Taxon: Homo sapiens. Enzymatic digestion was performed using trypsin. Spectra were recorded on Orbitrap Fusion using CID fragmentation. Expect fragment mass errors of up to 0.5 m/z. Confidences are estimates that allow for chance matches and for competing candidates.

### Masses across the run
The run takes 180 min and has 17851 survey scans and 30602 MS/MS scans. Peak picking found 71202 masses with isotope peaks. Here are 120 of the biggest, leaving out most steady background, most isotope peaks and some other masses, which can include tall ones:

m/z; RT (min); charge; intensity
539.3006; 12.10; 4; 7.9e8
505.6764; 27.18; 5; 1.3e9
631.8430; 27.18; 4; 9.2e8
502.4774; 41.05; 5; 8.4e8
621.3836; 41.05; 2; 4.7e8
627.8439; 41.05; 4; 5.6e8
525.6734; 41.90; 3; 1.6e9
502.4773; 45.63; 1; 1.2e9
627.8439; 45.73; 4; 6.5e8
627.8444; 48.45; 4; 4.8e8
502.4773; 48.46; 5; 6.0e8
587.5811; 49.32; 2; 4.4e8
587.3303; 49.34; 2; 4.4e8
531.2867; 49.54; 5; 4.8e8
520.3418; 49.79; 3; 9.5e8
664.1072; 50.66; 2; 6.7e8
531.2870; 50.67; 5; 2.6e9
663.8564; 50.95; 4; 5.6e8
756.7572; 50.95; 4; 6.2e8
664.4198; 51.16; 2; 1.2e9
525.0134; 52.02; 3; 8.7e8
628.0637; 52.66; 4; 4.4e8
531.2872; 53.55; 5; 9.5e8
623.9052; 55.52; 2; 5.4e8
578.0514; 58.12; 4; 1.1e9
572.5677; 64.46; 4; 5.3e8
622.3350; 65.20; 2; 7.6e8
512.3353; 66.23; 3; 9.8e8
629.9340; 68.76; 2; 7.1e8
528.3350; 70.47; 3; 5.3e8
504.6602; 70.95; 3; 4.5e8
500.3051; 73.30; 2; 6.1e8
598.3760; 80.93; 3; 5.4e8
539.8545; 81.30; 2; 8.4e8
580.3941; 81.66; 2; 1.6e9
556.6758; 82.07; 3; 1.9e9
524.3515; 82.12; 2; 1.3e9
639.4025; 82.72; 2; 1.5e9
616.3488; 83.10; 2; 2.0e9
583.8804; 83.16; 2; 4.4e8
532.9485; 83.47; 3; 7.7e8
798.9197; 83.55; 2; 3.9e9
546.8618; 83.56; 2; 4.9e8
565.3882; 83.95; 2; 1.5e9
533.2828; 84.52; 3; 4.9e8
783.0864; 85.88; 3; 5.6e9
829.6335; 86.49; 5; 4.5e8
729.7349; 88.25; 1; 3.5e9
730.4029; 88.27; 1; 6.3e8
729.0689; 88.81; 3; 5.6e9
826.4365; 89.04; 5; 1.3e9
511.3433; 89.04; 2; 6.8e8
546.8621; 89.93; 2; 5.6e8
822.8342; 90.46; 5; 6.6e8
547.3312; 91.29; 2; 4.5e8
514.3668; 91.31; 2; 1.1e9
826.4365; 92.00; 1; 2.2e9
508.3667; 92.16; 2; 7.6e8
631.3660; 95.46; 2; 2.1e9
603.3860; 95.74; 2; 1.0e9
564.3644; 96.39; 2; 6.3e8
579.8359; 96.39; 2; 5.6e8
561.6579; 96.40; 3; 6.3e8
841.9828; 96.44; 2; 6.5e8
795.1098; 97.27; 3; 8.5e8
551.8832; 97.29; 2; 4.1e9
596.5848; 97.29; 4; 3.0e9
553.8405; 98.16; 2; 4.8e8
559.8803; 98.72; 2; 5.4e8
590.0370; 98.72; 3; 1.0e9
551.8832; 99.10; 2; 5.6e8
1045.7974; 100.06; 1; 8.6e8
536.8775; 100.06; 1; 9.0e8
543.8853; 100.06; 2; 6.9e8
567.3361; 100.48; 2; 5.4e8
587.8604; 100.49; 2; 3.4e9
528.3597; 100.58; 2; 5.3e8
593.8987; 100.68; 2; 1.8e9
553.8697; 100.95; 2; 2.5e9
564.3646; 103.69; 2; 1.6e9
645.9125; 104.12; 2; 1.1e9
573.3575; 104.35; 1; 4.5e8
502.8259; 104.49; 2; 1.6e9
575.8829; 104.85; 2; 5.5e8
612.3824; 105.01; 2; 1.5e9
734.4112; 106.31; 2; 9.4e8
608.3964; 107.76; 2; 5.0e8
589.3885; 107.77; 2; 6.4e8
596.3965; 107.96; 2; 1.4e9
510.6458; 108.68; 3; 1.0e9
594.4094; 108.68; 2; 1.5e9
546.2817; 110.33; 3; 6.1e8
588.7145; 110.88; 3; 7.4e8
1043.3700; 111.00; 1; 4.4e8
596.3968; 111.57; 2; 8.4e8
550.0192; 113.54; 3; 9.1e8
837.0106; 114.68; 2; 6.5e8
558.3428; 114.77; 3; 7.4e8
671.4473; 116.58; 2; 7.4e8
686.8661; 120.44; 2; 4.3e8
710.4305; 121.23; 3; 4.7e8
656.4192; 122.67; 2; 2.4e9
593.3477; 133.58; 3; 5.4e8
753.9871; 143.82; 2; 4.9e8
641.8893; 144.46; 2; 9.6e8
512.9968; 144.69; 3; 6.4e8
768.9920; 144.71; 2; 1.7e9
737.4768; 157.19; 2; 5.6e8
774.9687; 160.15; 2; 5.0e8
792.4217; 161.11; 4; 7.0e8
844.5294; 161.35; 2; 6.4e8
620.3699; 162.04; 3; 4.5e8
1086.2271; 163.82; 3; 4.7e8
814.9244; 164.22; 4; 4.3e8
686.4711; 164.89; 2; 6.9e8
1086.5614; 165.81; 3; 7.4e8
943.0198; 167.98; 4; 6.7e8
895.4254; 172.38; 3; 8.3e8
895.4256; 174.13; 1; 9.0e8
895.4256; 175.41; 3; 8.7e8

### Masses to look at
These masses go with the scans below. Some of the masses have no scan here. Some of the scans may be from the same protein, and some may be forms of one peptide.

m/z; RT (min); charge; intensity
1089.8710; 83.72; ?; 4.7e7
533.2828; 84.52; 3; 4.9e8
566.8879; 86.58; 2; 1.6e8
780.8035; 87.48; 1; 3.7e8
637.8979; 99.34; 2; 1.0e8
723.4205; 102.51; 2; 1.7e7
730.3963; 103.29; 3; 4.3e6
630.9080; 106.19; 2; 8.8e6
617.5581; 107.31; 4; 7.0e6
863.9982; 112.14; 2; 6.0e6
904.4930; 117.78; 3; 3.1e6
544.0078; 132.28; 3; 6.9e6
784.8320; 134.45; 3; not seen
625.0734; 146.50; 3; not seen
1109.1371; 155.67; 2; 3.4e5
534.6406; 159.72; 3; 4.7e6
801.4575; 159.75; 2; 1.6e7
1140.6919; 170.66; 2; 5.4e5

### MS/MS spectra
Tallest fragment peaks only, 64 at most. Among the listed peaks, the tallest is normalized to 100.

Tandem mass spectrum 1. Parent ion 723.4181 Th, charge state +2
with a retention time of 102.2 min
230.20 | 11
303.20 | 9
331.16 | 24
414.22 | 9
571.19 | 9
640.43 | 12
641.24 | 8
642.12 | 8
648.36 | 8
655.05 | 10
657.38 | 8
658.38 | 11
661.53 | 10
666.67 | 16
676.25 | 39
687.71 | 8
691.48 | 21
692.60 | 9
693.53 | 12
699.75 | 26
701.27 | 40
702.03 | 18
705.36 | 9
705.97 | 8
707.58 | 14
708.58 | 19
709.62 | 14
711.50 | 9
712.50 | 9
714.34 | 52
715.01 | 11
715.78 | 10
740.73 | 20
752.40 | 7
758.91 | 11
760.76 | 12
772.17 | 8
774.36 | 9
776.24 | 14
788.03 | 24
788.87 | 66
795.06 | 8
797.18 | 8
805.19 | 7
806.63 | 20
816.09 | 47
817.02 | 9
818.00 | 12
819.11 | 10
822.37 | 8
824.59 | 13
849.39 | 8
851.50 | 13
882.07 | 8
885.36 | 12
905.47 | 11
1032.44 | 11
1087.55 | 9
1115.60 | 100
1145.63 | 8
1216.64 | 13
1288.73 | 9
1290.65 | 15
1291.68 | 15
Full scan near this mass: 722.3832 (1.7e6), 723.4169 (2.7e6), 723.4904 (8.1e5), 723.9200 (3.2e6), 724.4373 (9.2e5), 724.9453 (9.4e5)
Fragment annotation: 714.34 (precursor-H2O²⁺), 885.36 (y9), 1032.44 (y10), 414.22 (b2), 1087.55 (b9), 642.12 (y6), 648.36 (b4), 1145.63 (y11)
Candidate sequences: {"(tmt)-AIFSVGPVSPSR": "80%"}

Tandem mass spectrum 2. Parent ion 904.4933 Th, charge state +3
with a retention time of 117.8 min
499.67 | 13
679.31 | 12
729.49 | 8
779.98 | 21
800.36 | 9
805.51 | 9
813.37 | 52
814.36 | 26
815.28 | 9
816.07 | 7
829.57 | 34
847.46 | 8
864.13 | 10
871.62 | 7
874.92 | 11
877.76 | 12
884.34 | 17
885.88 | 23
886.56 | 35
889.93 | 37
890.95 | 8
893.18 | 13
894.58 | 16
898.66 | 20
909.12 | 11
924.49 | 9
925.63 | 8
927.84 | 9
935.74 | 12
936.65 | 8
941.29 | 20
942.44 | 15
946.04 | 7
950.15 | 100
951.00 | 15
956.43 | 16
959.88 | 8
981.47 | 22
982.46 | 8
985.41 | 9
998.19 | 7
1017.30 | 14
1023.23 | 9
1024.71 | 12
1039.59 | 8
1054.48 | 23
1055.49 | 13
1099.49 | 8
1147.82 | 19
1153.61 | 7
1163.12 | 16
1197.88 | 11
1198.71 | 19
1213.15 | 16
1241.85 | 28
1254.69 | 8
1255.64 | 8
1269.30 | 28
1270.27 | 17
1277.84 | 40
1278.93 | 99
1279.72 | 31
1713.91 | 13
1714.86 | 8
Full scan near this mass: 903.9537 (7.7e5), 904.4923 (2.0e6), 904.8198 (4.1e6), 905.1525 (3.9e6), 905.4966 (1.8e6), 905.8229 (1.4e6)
Fragment annotation: 950.15 (b15²⁺), 813.37 (y7), 829.57 (b13²⁺), 1269.30 (b21²⁺), 814.36 (y7 iso1), 1054.48 (y9), 885.88 (b14²⁺), 981.47 (b6-NH3), 779.98 (b12²⁺), 941.29 (y8), 898.66 (precursor-H2O³⁺), 1147.82 (y20²⁺), 1163.12 (b19²⁺), 942.44 (y8 iso1), 1017.30 (y18²⁺), 1713.91 (y16), 1055.49 (y9 iso1), 499.67 (b6²⁺), 679.31 (b4), 935.74 (y17²⁺), 1197.88 (y21²⁺), 924.49 (y8-NH3), 982.46 (b6-NH3 iso1), 1254.69 (y11), 729.49 (b11²⁺), 1099.49 (b18²⁺), 1714.86 (y16 iso1), 1153.61 (y10)
Candidate sequences: {"(tmt)-STFNYRPGAFSTVLQPSNQVLR": "90%"}

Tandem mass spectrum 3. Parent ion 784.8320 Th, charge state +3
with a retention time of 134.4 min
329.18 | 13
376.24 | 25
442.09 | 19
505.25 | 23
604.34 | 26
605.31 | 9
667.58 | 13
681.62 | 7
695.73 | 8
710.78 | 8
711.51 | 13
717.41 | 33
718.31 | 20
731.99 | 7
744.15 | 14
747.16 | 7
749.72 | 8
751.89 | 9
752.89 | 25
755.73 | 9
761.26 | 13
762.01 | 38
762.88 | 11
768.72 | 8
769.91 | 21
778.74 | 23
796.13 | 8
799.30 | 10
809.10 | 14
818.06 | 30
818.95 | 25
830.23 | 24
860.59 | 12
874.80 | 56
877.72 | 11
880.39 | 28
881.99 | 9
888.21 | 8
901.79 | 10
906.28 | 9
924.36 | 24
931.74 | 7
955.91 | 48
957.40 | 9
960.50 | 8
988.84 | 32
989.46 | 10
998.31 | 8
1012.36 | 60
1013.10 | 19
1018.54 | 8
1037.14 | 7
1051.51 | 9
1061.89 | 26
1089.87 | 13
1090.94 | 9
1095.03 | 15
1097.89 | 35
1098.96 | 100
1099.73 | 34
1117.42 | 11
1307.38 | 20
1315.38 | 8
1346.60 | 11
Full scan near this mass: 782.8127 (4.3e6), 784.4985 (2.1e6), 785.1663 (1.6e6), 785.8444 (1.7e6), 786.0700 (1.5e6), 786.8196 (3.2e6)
Fragment annotation: 1012.36 (y16²⁺), 874.80 (b14²⁺), 955.91 (y15²⁺), 717.41 (y4), 988.84 (b16²⁺), 818.06 (b13²⁺), 604.34 (y3), 376.24 (y1), 924.36 (b15²⁺), 778.74 (precursor-H2O³⁺), 505.25 (y2), 718.31 (y4 iso1), 809.10 (b13-H2O²⁺), 329.18 (b1), 667.58 (b10²⁺), 877.72 (y13²⁺), 605.31 (y3 iso1), 710.78 (b11²⁺), 1018.54 (y7), 931.74 (y6)
Candidate sequences: {"(tmt)-VLGVQRPLLQSTIIVEK(tmt) via the M+1 peak": "90%"}

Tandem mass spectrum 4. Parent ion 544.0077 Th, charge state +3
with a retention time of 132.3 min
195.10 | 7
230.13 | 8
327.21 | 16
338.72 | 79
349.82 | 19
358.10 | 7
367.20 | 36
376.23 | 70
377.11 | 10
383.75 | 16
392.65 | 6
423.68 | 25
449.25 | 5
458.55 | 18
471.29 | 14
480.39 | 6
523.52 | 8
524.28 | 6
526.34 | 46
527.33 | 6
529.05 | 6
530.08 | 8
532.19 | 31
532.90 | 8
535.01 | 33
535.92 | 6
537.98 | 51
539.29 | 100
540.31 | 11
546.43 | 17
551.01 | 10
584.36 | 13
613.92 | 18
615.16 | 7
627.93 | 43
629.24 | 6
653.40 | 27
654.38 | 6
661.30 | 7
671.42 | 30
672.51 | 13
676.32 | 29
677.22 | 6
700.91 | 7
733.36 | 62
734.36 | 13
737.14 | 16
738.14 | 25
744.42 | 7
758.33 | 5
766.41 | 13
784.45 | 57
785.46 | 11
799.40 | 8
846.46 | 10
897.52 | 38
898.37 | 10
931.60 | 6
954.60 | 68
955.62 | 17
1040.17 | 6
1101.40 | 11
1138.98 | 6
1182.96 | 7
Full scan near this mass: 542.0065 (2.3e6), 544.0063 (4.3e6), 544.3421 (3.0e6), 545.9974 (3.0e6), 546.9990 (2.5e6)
Fragment annotation: 539.29 (y2), 338.72 (y3²⁺), 376.23 (y1), 954.60 (b8), 733.36 (y4), 784.45 (b6), 537.98 (precursor-H2O³⁺), 627.93 (b10²⁺), 897.52 (b7), 367.20 (y4²⁺), 671.42 (b5), 676.32 (y3), 653.40 (b5-H2O), 423.68 (y5²⁺), 349.82 (y7³⁺), 546.43 (b9²⁺), 955.62 (b8 iso1), 383.75 (b6-H2O²⁺), 327.21 (b5-H2O²⁺), 471.29 (b3), 584.36 (b4), 766.41 (b6-H2O), 734.36 (y4 iso1), 785.46 (b6 iso1), 540.31 (y2 iso1), 846.46 (y5), 377.11 (y1 iso1), 898.37 (b7 iso1), 358.10 (b2), 392.65 (b6²⁺), 480.39 (y6²⁺), 677.22 (y3 iso1), 654.38 (b5-H2O iso1), 449.25 (b7²⁺)
Candidate sequences: {"(tmt)-GAILSLLGHYK(tmt)": "99%"}

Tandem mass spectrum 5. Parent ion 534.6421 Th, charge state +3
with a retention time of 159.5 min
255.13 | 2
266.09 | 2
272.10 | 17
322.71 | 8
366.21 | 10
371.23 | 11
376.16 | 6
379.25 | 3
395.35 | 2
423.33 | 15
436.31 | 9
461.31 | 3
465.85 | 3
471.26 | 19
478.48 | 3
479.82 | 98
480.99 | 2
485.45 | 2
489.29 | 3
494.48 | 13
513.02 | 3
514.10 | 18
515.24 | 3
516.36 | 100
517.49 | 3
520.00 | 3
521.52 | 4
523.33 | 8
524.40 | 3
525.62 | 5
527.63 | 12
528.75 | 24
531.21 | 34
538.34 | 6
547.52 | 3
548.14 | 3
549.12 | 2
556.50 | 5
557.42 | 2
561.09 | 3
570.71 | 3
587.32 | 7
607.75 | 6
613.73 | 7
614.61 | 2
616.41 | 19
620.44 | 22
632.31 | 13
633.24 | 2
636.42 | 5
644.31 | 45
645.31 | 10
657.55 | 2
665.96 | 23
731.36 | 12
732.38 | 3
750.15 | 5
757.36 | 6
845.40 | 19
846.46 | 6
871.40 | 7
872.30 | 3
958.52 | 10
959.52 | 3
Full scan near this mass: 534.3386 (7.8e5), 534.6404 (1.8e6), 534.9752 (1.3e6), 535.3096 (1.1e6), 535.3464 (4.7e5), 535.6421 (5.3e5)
Fragment annotation: 479.82 (b7²⁺), 644.31 (y5), 531.21 (y4), 528.75 (precursor-H2O³⁺), 665.96 (b10²⁺), 616.41 (b9²⁺), 845.40 (b6), 514.10 (y4-NH3), 272.10 (y2), 423.33 (b6²⁺), 632.31 (b4), 731.36 (b5), 371.23 (y3), 366.21 (b5²⁺), 645.31 (y5 iso1), 958.52 (b7), 436.31 (y7²⁺), 322.71 (y5²⁺), 871.40 (y7), 757.36 (y6), 846.46 (b6 iso1), 732.38 (b5 iso1), 515.24 (y4-NH3 iso1), 379.25 (y6²⁺), 959.52 (b7 iso1), 872.30 (y7 iso1), 255.13 (y2-NH3), 266.09 (y4²⁺), 633.24 (b4 iso1)
Candidate sequences: {"(tmt)-LSMAVNLLC(cam)VPR": "99%"}

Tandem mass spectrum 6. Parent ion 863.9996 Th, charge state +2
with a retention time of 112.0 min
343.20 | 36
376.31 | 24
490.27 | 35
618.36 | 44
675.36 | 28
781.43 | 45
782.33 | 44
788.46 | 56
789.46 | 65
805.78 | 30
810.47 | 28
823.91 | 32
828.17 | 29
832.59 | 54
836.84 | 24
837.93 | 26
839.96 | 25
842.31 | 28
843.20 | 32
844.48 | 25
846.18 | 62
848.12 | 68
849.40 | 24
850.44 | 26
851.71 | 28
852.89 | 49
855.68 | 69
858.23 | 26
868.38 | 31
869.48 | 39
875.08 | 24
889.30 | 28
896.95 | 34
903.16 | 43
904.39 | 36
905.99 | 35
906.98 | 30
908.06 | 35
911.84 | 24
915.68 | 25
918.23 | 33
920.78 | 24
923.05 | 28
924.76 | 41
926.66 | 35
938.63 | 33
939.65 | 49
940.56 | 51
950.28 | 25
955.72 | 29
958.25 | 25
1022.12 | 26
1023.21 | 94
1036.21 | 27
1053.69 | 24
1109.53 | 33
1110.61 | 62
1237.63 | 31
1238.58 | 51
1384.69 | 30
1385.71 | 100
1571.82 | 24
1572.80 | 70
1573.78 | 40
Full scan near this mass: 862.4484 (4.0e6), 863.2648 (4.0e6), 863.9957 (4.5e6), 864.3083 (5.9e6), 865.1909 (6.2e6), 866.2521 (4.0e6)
Fragment annotation: 788.46 (b6), 939.65 (y7), 781.43 (y5), 618.36 (b4), 343.20 (b1), 490.27 (b2), 1109.53 (y9), 868.38 (y6), 1237.63 (y11), 1384.69 (y12), 675.36 (b5), 850.44 (y6-H2O), 376.31 (y1)
Candidate sequences: {"(tmt)-IFGAGLASGANYK(tmt)": "99%"}

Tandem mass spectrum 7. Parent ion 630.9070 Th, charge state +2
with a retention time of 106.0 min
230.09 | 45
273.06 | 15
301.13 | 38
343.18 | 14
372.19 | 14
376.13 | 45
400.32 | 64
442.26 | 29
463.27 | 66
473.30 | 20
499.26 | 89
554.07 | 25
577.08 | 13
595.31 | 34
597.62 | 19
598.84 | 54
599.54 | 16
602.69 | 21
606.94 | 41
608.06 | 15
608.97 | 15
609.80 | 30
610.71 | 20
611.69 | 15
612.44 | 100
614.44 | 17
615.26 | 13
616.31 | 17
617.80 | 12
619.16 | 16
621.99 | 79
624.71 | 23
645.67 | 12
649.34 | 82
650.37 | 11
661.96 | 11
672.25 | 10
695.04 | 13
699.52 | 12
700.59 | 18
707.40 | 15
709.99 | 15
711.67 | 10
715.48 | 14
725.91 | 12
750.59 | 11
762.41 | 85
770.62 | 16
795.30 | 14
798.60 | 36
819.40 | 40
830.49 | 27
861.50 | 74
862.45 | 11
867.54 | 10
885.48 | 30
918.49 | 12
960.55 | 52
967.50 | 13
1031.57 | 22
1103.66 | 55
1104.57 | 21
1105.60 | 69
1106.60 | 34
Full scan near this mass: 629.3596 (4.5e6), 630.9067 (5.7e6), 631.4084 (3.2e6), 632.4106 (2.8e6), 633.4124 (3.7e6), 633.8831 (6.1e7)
Fragment annotation: 612.44 (b4), 499.26 (b3), 762.41 (y4), 649.34 (y3), 621.99 (precursor-H2O²⁺), 861.50 (y5), 463.27 (y2), 400.32 (b2), 960.55 (y6), 376.13 (y1), 301.13 (b1), 798.60 (b5), 885.48 (b6), 372.19 (a2), 650.37 (y3 iso1), 862.45 (y5 iso1), 867.54 (b6-H2O)
Candidate sequences: {"(tmt)-AVVLWSK(tmt)": "99%"}

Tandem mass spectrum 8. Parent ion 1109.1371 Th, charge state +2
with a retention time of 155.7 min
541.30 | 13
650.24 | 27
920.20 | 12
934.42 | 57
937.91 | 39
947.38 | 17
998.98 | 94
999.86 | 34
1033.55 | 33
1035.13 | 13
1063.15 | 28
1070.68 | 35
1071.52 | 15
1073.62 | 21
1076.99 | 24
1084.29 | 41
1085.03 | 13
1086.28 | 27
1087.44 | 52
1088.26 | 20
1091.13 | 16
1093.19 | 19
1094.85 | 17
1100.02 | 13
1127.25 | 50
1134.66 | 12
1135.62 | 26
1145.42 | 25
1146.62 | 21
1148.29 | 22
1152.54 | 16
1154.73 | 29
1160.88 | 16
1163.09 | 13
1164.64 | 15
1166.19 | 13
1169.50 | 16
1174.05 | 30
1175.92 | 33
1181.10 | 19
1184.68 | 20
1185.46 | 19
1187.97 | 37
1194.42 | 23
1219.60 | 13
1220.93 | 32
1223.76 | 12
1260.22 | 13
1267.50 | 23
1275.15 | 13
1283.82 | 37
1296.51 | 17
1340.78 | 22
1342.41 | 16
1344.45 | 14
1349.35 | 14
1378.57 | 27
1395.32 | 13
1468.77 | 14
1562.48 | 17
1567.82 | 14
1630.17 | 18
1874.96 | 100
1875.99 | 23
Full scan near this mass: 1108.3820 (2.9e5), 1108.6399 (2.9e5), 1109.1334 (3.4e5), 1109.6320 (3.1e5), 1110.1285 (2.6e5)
Fragment annotation: 1874.96 (y16), 934.42 (y7), 937.91 (y16²⁺), 1283.82 (b10), 1033.55 (y8), 1378.57 (y11), 650.24 (y4), 1875.99 (y16 iso1), 1340.78 (b11), 1146.62 (y9), 1184.68 (b9), 1567.82 (b13), 1468.77 (b12), 541.30 (b3), 1100.02 (precursor-H2O²⁺)
Candidate sequences: {"(tmt)-IPTGQLTMIVGQVGC(cam)GK(tmt)": "90%"}

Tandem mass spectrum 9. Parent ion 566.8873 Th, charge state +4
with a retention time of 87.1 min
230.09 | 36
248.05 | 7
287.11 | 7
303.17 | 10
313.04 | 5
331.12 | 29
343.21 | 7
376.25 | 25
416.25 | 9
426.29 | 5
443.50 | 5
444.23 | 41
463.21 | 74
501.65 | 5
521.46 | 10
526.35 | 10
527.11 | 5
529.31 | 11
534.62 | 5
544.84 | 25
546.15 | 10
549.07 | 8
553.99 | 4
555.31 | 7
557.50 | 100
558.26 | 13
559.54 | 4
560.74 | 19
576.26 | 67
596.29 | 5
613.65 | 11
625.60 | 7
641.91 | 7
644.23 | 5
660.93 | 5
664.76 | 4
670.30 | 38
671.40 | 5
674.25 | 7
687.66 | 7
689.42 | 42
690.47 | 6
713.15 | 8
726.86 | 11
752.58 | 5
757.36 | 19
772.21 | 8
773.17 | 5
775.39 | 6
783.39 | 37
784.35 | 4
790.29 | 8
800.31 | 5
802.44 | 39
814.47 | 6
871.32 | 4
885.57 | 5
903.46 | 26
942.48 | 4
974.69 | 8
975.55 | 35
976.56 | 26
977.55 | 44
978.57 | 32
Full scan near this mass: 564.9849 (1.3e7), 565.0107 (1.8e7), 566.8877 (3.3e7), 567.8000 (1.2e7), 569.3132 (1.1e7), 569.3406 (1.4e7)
Fragment annotation: none
Candidate sequences: none found

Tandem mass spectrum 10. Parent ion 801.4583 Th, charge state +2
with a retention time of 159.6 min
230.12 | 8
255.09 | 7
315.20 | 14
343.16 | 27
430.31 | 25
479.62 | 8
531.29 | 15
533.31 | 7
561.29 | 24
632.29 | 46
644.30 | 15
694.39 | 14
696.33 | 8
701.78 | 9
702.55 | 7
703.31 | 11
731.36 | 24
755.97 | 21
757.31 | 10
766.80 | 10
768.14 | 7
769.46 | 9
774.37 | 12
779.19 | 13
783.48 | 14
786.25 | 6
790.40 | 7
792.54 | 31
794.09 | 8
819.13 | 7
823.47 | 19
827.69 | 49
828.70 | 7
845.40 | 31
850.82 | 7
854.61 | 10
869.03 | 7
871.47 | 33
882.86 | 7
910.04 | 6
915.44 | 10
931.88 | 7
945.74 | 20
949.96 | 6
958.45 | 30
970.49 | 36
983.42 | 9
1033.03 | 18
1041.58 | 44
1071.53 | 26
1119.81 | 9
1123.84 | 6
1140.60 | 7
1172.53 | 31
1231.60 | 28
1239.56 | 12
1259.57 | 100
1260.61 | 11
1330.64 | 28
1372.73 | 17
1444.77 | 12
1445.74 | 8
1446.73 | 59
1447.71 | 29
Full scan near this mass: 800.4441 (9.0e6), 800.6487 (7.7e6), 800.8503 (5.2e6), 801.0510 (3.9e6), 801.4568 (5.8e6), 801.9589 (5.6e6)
The same neutral mass as scan 5, in a different charge state and at about the same time. Recurring here: that scan's b4, b5, b6, b7, y4, y5, y6 and y7.
Fragment annotation: 1259.57 (y11), 632.29 (b4), 1041.58 (y9), 970.49 (y8), 871.47 (y7), 1172.53 (y10), 845.40 (b6), 792.54 (precursor-H2O²⁺), 958.45 (b7), 1231.60 (b9), 1330.64 (b10), 343.16 (b1), 1071.53 (b8), 430.31 (b2), 731.36 (b5), 561.29 (b3), 531.29 (y4), 644.30 (y5), 315.20 (a1), 703.31 (a5), 1260.61 (y11 iso1), 757.31 (y6), 255.09 (y2-NH3), 533.31 (a3)
Candidate sequences: {"(tmt)-LSMAVNLLC(cam)VPR": "99%"}

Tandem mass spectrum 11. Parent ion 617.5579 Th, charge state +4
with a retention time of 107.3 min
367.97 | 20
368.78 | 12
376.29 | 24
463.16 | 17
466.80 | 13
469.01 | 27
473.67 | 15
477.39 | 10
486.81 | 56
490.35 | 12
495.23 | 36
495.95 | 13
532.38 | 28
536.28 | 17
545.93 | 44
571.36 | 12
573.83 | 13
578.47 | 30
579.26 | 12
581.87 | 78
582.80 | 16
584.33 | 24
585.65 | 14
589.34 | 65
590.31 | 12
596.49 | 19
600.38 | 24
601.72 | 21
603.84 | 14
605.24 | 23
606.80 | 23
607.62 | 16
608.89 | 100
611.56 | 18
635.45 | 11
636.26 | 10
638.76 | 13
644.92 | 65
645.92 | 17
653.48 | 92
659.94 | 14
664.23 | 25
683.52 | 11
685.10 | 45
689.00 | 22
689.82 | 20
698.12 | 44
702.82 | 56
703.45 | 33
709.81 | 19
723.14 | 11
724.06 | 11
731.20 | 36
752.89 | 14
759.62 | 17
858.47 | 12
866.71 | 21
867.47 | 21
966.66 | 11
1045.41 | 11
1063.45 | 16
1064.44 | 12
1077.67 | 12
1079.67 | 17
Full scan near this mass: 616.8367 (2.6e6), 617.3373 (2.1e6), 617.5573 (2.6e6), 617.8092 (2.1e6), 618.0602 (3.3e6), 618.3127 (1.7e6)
Fragment annotation: 653.48 (y9²⁺), 581.87 (b8²⁺), 589.34 (y8²⁺), 702.82 (y10²⁺), 545.93 (y7²⁺), 495.23 (y6²⁺), 731.20 (b11-H2O²⁺), 664.23 (y3), 376.29 (y1), 536.28 (y2), 1063.45 (b7), 1064.44 (b7 iso1), 966.66 (b15²⁺)
Candidate sequences: {"(tmt)-GLWMSC(cam)VVQSTGHMQC(cam)K(tmt)": "99%"}

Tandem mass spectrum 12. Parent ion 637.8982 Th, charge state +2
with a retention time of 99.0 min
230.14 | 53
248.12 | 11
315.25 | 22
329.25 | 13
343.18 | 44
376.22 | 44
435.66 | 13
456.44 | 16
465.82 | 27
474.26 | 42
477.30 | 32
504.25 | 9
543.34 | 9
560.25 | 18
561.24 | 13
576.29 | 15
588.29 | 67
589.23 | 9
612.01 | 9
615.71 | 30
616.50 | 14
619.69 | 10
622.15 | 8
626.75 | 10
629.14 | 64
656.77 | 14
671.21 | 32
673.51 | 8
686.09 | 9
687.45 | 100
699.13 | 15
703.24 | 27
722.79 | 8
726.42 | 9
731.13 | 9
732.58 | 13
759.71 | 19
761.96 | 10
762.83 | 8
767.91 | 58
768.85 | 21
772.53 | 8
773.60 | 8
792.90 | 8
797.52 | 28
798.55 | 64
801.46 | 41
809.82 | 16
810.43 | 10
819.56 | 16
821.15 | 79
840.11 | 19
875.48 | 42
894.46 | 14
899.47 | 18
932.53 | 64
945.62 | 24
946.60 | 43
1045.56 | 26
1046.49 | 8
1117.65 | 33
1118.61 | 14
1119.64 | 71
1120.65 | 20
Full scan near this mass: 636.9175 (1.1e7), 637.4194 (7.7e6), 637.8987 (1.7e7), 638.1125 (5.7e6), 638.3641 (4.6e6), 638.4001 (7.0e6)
Fragment annotation: 687.45 (y4), 588.29 (b3), 798.55 (b5), 932.53 (y6), 629.14 (precursor-H2O²⁺), 376.22 (y1), 343.18 (b1), 474.26 (b2), 801.46 (y5), 477.30 (y2), 315.25 (a1), 899.47 (b6), 560.25 (a3), 589.23 (b3 iso1)
Candidate sequences: {"(tmt)-LMNPLTK(tmt)": "95%"}

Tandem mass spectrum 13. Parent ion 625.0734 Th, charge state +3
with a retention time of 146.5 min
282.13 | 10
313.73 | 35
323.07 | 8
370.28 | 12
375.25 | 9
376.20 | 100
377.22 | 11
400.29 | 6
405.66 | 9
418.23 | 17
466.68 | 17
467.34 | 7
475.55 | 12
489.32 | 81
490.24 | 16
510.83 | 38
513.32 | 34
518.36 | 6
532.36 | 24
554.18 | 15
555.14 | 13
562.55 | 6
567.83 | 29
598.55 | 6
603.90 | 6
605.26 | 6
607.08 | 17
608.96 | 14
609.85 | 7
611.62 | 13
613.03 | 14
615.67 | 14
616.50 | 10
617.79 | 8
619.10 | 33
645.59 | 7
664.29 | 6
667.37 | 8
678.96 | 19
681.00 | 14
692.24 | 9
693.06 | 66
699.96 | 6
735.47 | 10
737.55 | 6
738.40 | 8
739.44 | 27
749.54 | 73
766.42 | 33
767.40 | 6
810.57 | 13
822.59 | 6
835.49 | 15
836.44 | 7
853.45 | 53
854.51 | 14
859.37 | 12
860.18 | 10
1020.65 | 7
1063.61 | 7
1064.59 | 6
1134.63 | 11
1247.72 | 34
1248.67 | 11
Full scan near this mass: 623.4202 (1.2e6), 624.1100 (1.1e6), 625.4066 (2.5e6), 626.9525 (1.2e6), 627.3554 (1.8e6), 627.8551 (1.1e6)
Fragment annotation: 376.20 (y1), 489.32 (y2), 749.54 (b13²⁺), 693.06 (b12²⁺), 853.45 (b7), 510.83 (y7²⁺), 313.73 (y3²⁺), 1247.72 (b11), 513.32 (b3), 619.10 (precursor-H2O³⁺), 766.42 (b6), 567.83 (b10²⁺), 739.44 (y4), 532.36 (b9²⁺), 466.68 (b8-H2O²⁺), 418.23 (b7-H2O²⁺), 490.24 (y2 iso1), 554.18 (y8²⁺), 835.49 (b7-H2O), 681.00 (y11²⁺), 854.51 (b7 iso1), 810.57 (y5), 370.28 (y4²⁺ or y8³⁺), 1248.67 (b11 iso1), 1134.63 (b10), 377.22 (y1 iso1), 405.66 (y5²⁺), 667.37 (b5), 738.40 (a6), 1020.65 (y7), 836.44 (b7-H2O iso1), 1063.61 (b9), 737.55 (y12²⁺), 767.40 (b6 iso1), 400.29 (b2), 603.90 (y9²⁺)
Candidate sequences: {"(tmt)-GILPGVSPLALHIK(tmt)": "99%"}

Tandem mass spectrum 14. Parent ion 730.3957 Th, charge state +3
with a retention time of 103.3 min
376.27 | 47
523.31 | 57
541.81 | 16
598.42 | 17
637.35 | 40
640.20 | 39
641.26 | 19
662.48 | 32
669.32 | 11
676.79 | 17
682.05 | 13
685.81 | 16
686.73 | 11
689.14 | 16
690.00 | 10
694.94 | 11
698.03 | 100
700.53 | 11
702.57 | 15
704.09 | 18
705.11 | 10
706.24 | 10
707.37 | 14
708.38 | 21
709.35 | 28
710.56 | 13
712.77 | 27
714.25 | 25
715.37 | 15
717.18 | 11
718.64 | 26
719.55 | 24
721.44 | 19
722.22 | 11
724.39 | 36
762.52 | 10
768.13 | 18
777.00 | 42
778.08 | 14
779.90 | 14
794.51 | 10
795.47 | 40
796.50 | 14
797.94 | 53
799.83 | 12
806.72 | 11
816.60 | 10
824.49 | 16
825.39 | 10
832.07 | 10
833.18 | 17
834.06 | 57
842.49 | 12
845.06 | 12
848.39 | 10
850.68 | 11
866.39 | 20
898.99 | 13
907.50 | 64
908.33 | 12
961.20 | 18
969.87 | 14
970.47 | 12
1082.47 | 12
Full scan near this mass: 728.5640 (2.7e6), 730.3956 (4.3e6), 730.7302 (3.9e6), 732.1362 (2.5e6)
Fragment annotation: 698.03 (b12²⁺), 907.50 (b16²⁺), 523.31 (y2), 834.06 (b15²⁺), 376.27 (y1), 777.00 (b14²⁺), 637.35 (y3), 795.47 (y5), 724.39 (y4), 662.48 (b11²⁺), 866.39 (y6), 598.42 (b10²⁺), 541.81 (b9²⁺), 707.37 (y4-NH3), 796.50 (y5 iso1), 970.47 (y15²⁺), 1082.47 (b9)
Candidate sequences: {"IHPMAYQLQLQAASNFK(tmt)": "99%"}

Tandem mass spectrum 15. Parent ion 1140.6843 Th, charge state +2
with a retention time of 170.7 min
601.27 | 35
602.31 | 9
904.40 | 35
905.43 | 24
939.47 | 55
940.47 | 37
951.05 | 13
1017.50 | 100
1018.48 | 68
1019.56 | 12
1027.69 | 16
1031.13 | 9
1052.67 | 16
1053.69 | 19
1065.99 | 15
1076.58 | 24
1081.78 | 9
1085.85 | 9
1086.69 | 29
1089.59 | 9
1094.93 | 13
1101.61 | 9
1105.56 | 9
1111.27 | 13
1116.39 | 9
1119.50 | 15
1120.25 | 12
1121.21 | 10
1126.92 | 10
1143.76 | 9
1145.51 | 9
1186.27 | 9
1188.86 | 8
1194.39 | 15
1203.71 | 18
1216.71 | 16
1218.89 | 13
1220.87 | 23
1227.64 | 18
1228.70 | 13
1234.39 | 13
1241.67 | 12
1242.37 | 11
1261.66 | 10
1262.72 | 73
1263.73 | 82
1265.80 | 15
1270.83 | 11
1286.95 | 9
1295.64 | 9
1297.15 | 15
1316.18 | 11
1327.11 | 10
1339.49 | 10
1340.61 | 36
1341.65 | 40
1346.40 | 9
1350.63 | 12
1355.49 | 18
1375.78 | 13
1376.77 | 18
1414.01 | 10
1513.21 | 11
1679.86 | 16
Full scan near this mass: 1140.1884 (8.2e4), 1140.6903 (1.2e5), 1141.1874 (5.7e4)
Fragment annotation: 1017.50 (b7), 1262.72 (y9), 1018.48 (b7 iso1), 939.47 (y6), 940.47 (y6 iso1), 1340.61 (b10), 904.40 (b6), 601.27 (y3), 905.43 (b6 iso1), 1227.64 (b9), 1052.67 (y7), 1228.70 (b9 iso1), 1375.78 (y10), 602.31 (y3 iso1)
Candidate sequences: {"(tmt)-SLC(cam)NTVIPIIPLQPQK(tmt) via the M+1 peak": "50%", "(tmt)-SLC(cam)N(deam)TVIPIIPLQPQK(tmt)": "10%", "(tmt)-SLC(cam)NTVIPIIPLQ(deam)PQK(tmt)": "5%"}
Deamidation and a 13C precursor both add about 1 Da.

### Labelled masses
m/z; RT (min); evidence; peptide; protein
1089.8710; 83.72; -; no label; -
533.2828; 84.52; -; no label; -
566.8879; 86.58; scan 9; no label; -
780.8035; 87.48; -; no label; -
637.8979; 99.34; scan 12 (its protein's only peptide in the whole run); (tmt)-LMNPLTK(tmt); SLC17A7 (rests on one peptide)
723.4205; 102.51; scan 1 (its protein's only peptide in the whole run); (tmt)-AIFSVGPVSPSR (uncertain); LILRA1 (or a close relative), if the peptide is right (rests on one peptide)
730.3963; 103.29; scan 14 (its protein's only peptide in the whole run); IHPMAYQLQLQAASNFK(tmt); CSNK2B (rests on one peptide)
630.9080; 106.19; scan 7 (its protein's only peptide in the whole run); (tmt)-AVVLWSK(tmt); CNTN2 (rests on one peptide)
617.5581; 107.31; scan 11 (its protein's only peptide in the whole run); (tmt)-GLWMSC(cam)VVQSTGHMQC(cam)K(tmt); CLDN5 (rests on one peptide)
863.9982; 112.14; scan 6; (tmt)-IFGAGLASGANYK(tmt); RASIP1
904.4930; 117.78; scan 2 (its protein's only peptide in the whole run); (tmt)-STFNYRPGAFSTVLQPSNQVLR; SORBS3 (rests on one peptide)
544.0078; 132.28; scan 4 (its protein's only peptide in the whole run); (tmt)-GAILSLLGHYK(tmt); GRIA3 (rests on one peptide)
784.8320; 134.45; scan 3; (tmt)-VLGVQRPLLQSTIIVEK(tmt) via the M+1 peak; EXOC4
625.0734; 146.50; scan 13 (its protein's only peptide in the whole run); (tmt)-GILPGVSPLALHIK(tmt); PLCL1 (rests on one peptide)
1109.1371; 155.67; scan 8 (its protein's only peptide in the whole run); (tmt)-IPTGQLTMIVGQVGC(cam)GK(tmt); ABCC9 (rests on one peptide)
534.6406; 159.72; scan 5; (tmt)-LSMAVNLLC(cam)VPR; RASIP1
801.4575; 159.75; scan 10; (tmt)-LSMAVNLLC(cam)VPR; RASIP1
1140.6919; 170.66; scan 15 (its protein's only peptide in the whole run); (tmt)-SLC(cam)NTVIPIIPLQPQK(tmt) via the M+1 peak (uncertain); UBR1, if the peptide is right (rests on one peptide)

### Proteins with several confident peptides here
- Scans 5, 6 and 10: 2 peptides of Ras-interacting protein 1 (RASIP1, Q5U651). These scans cover residues 150-162 and 832-843 of its 963 residues.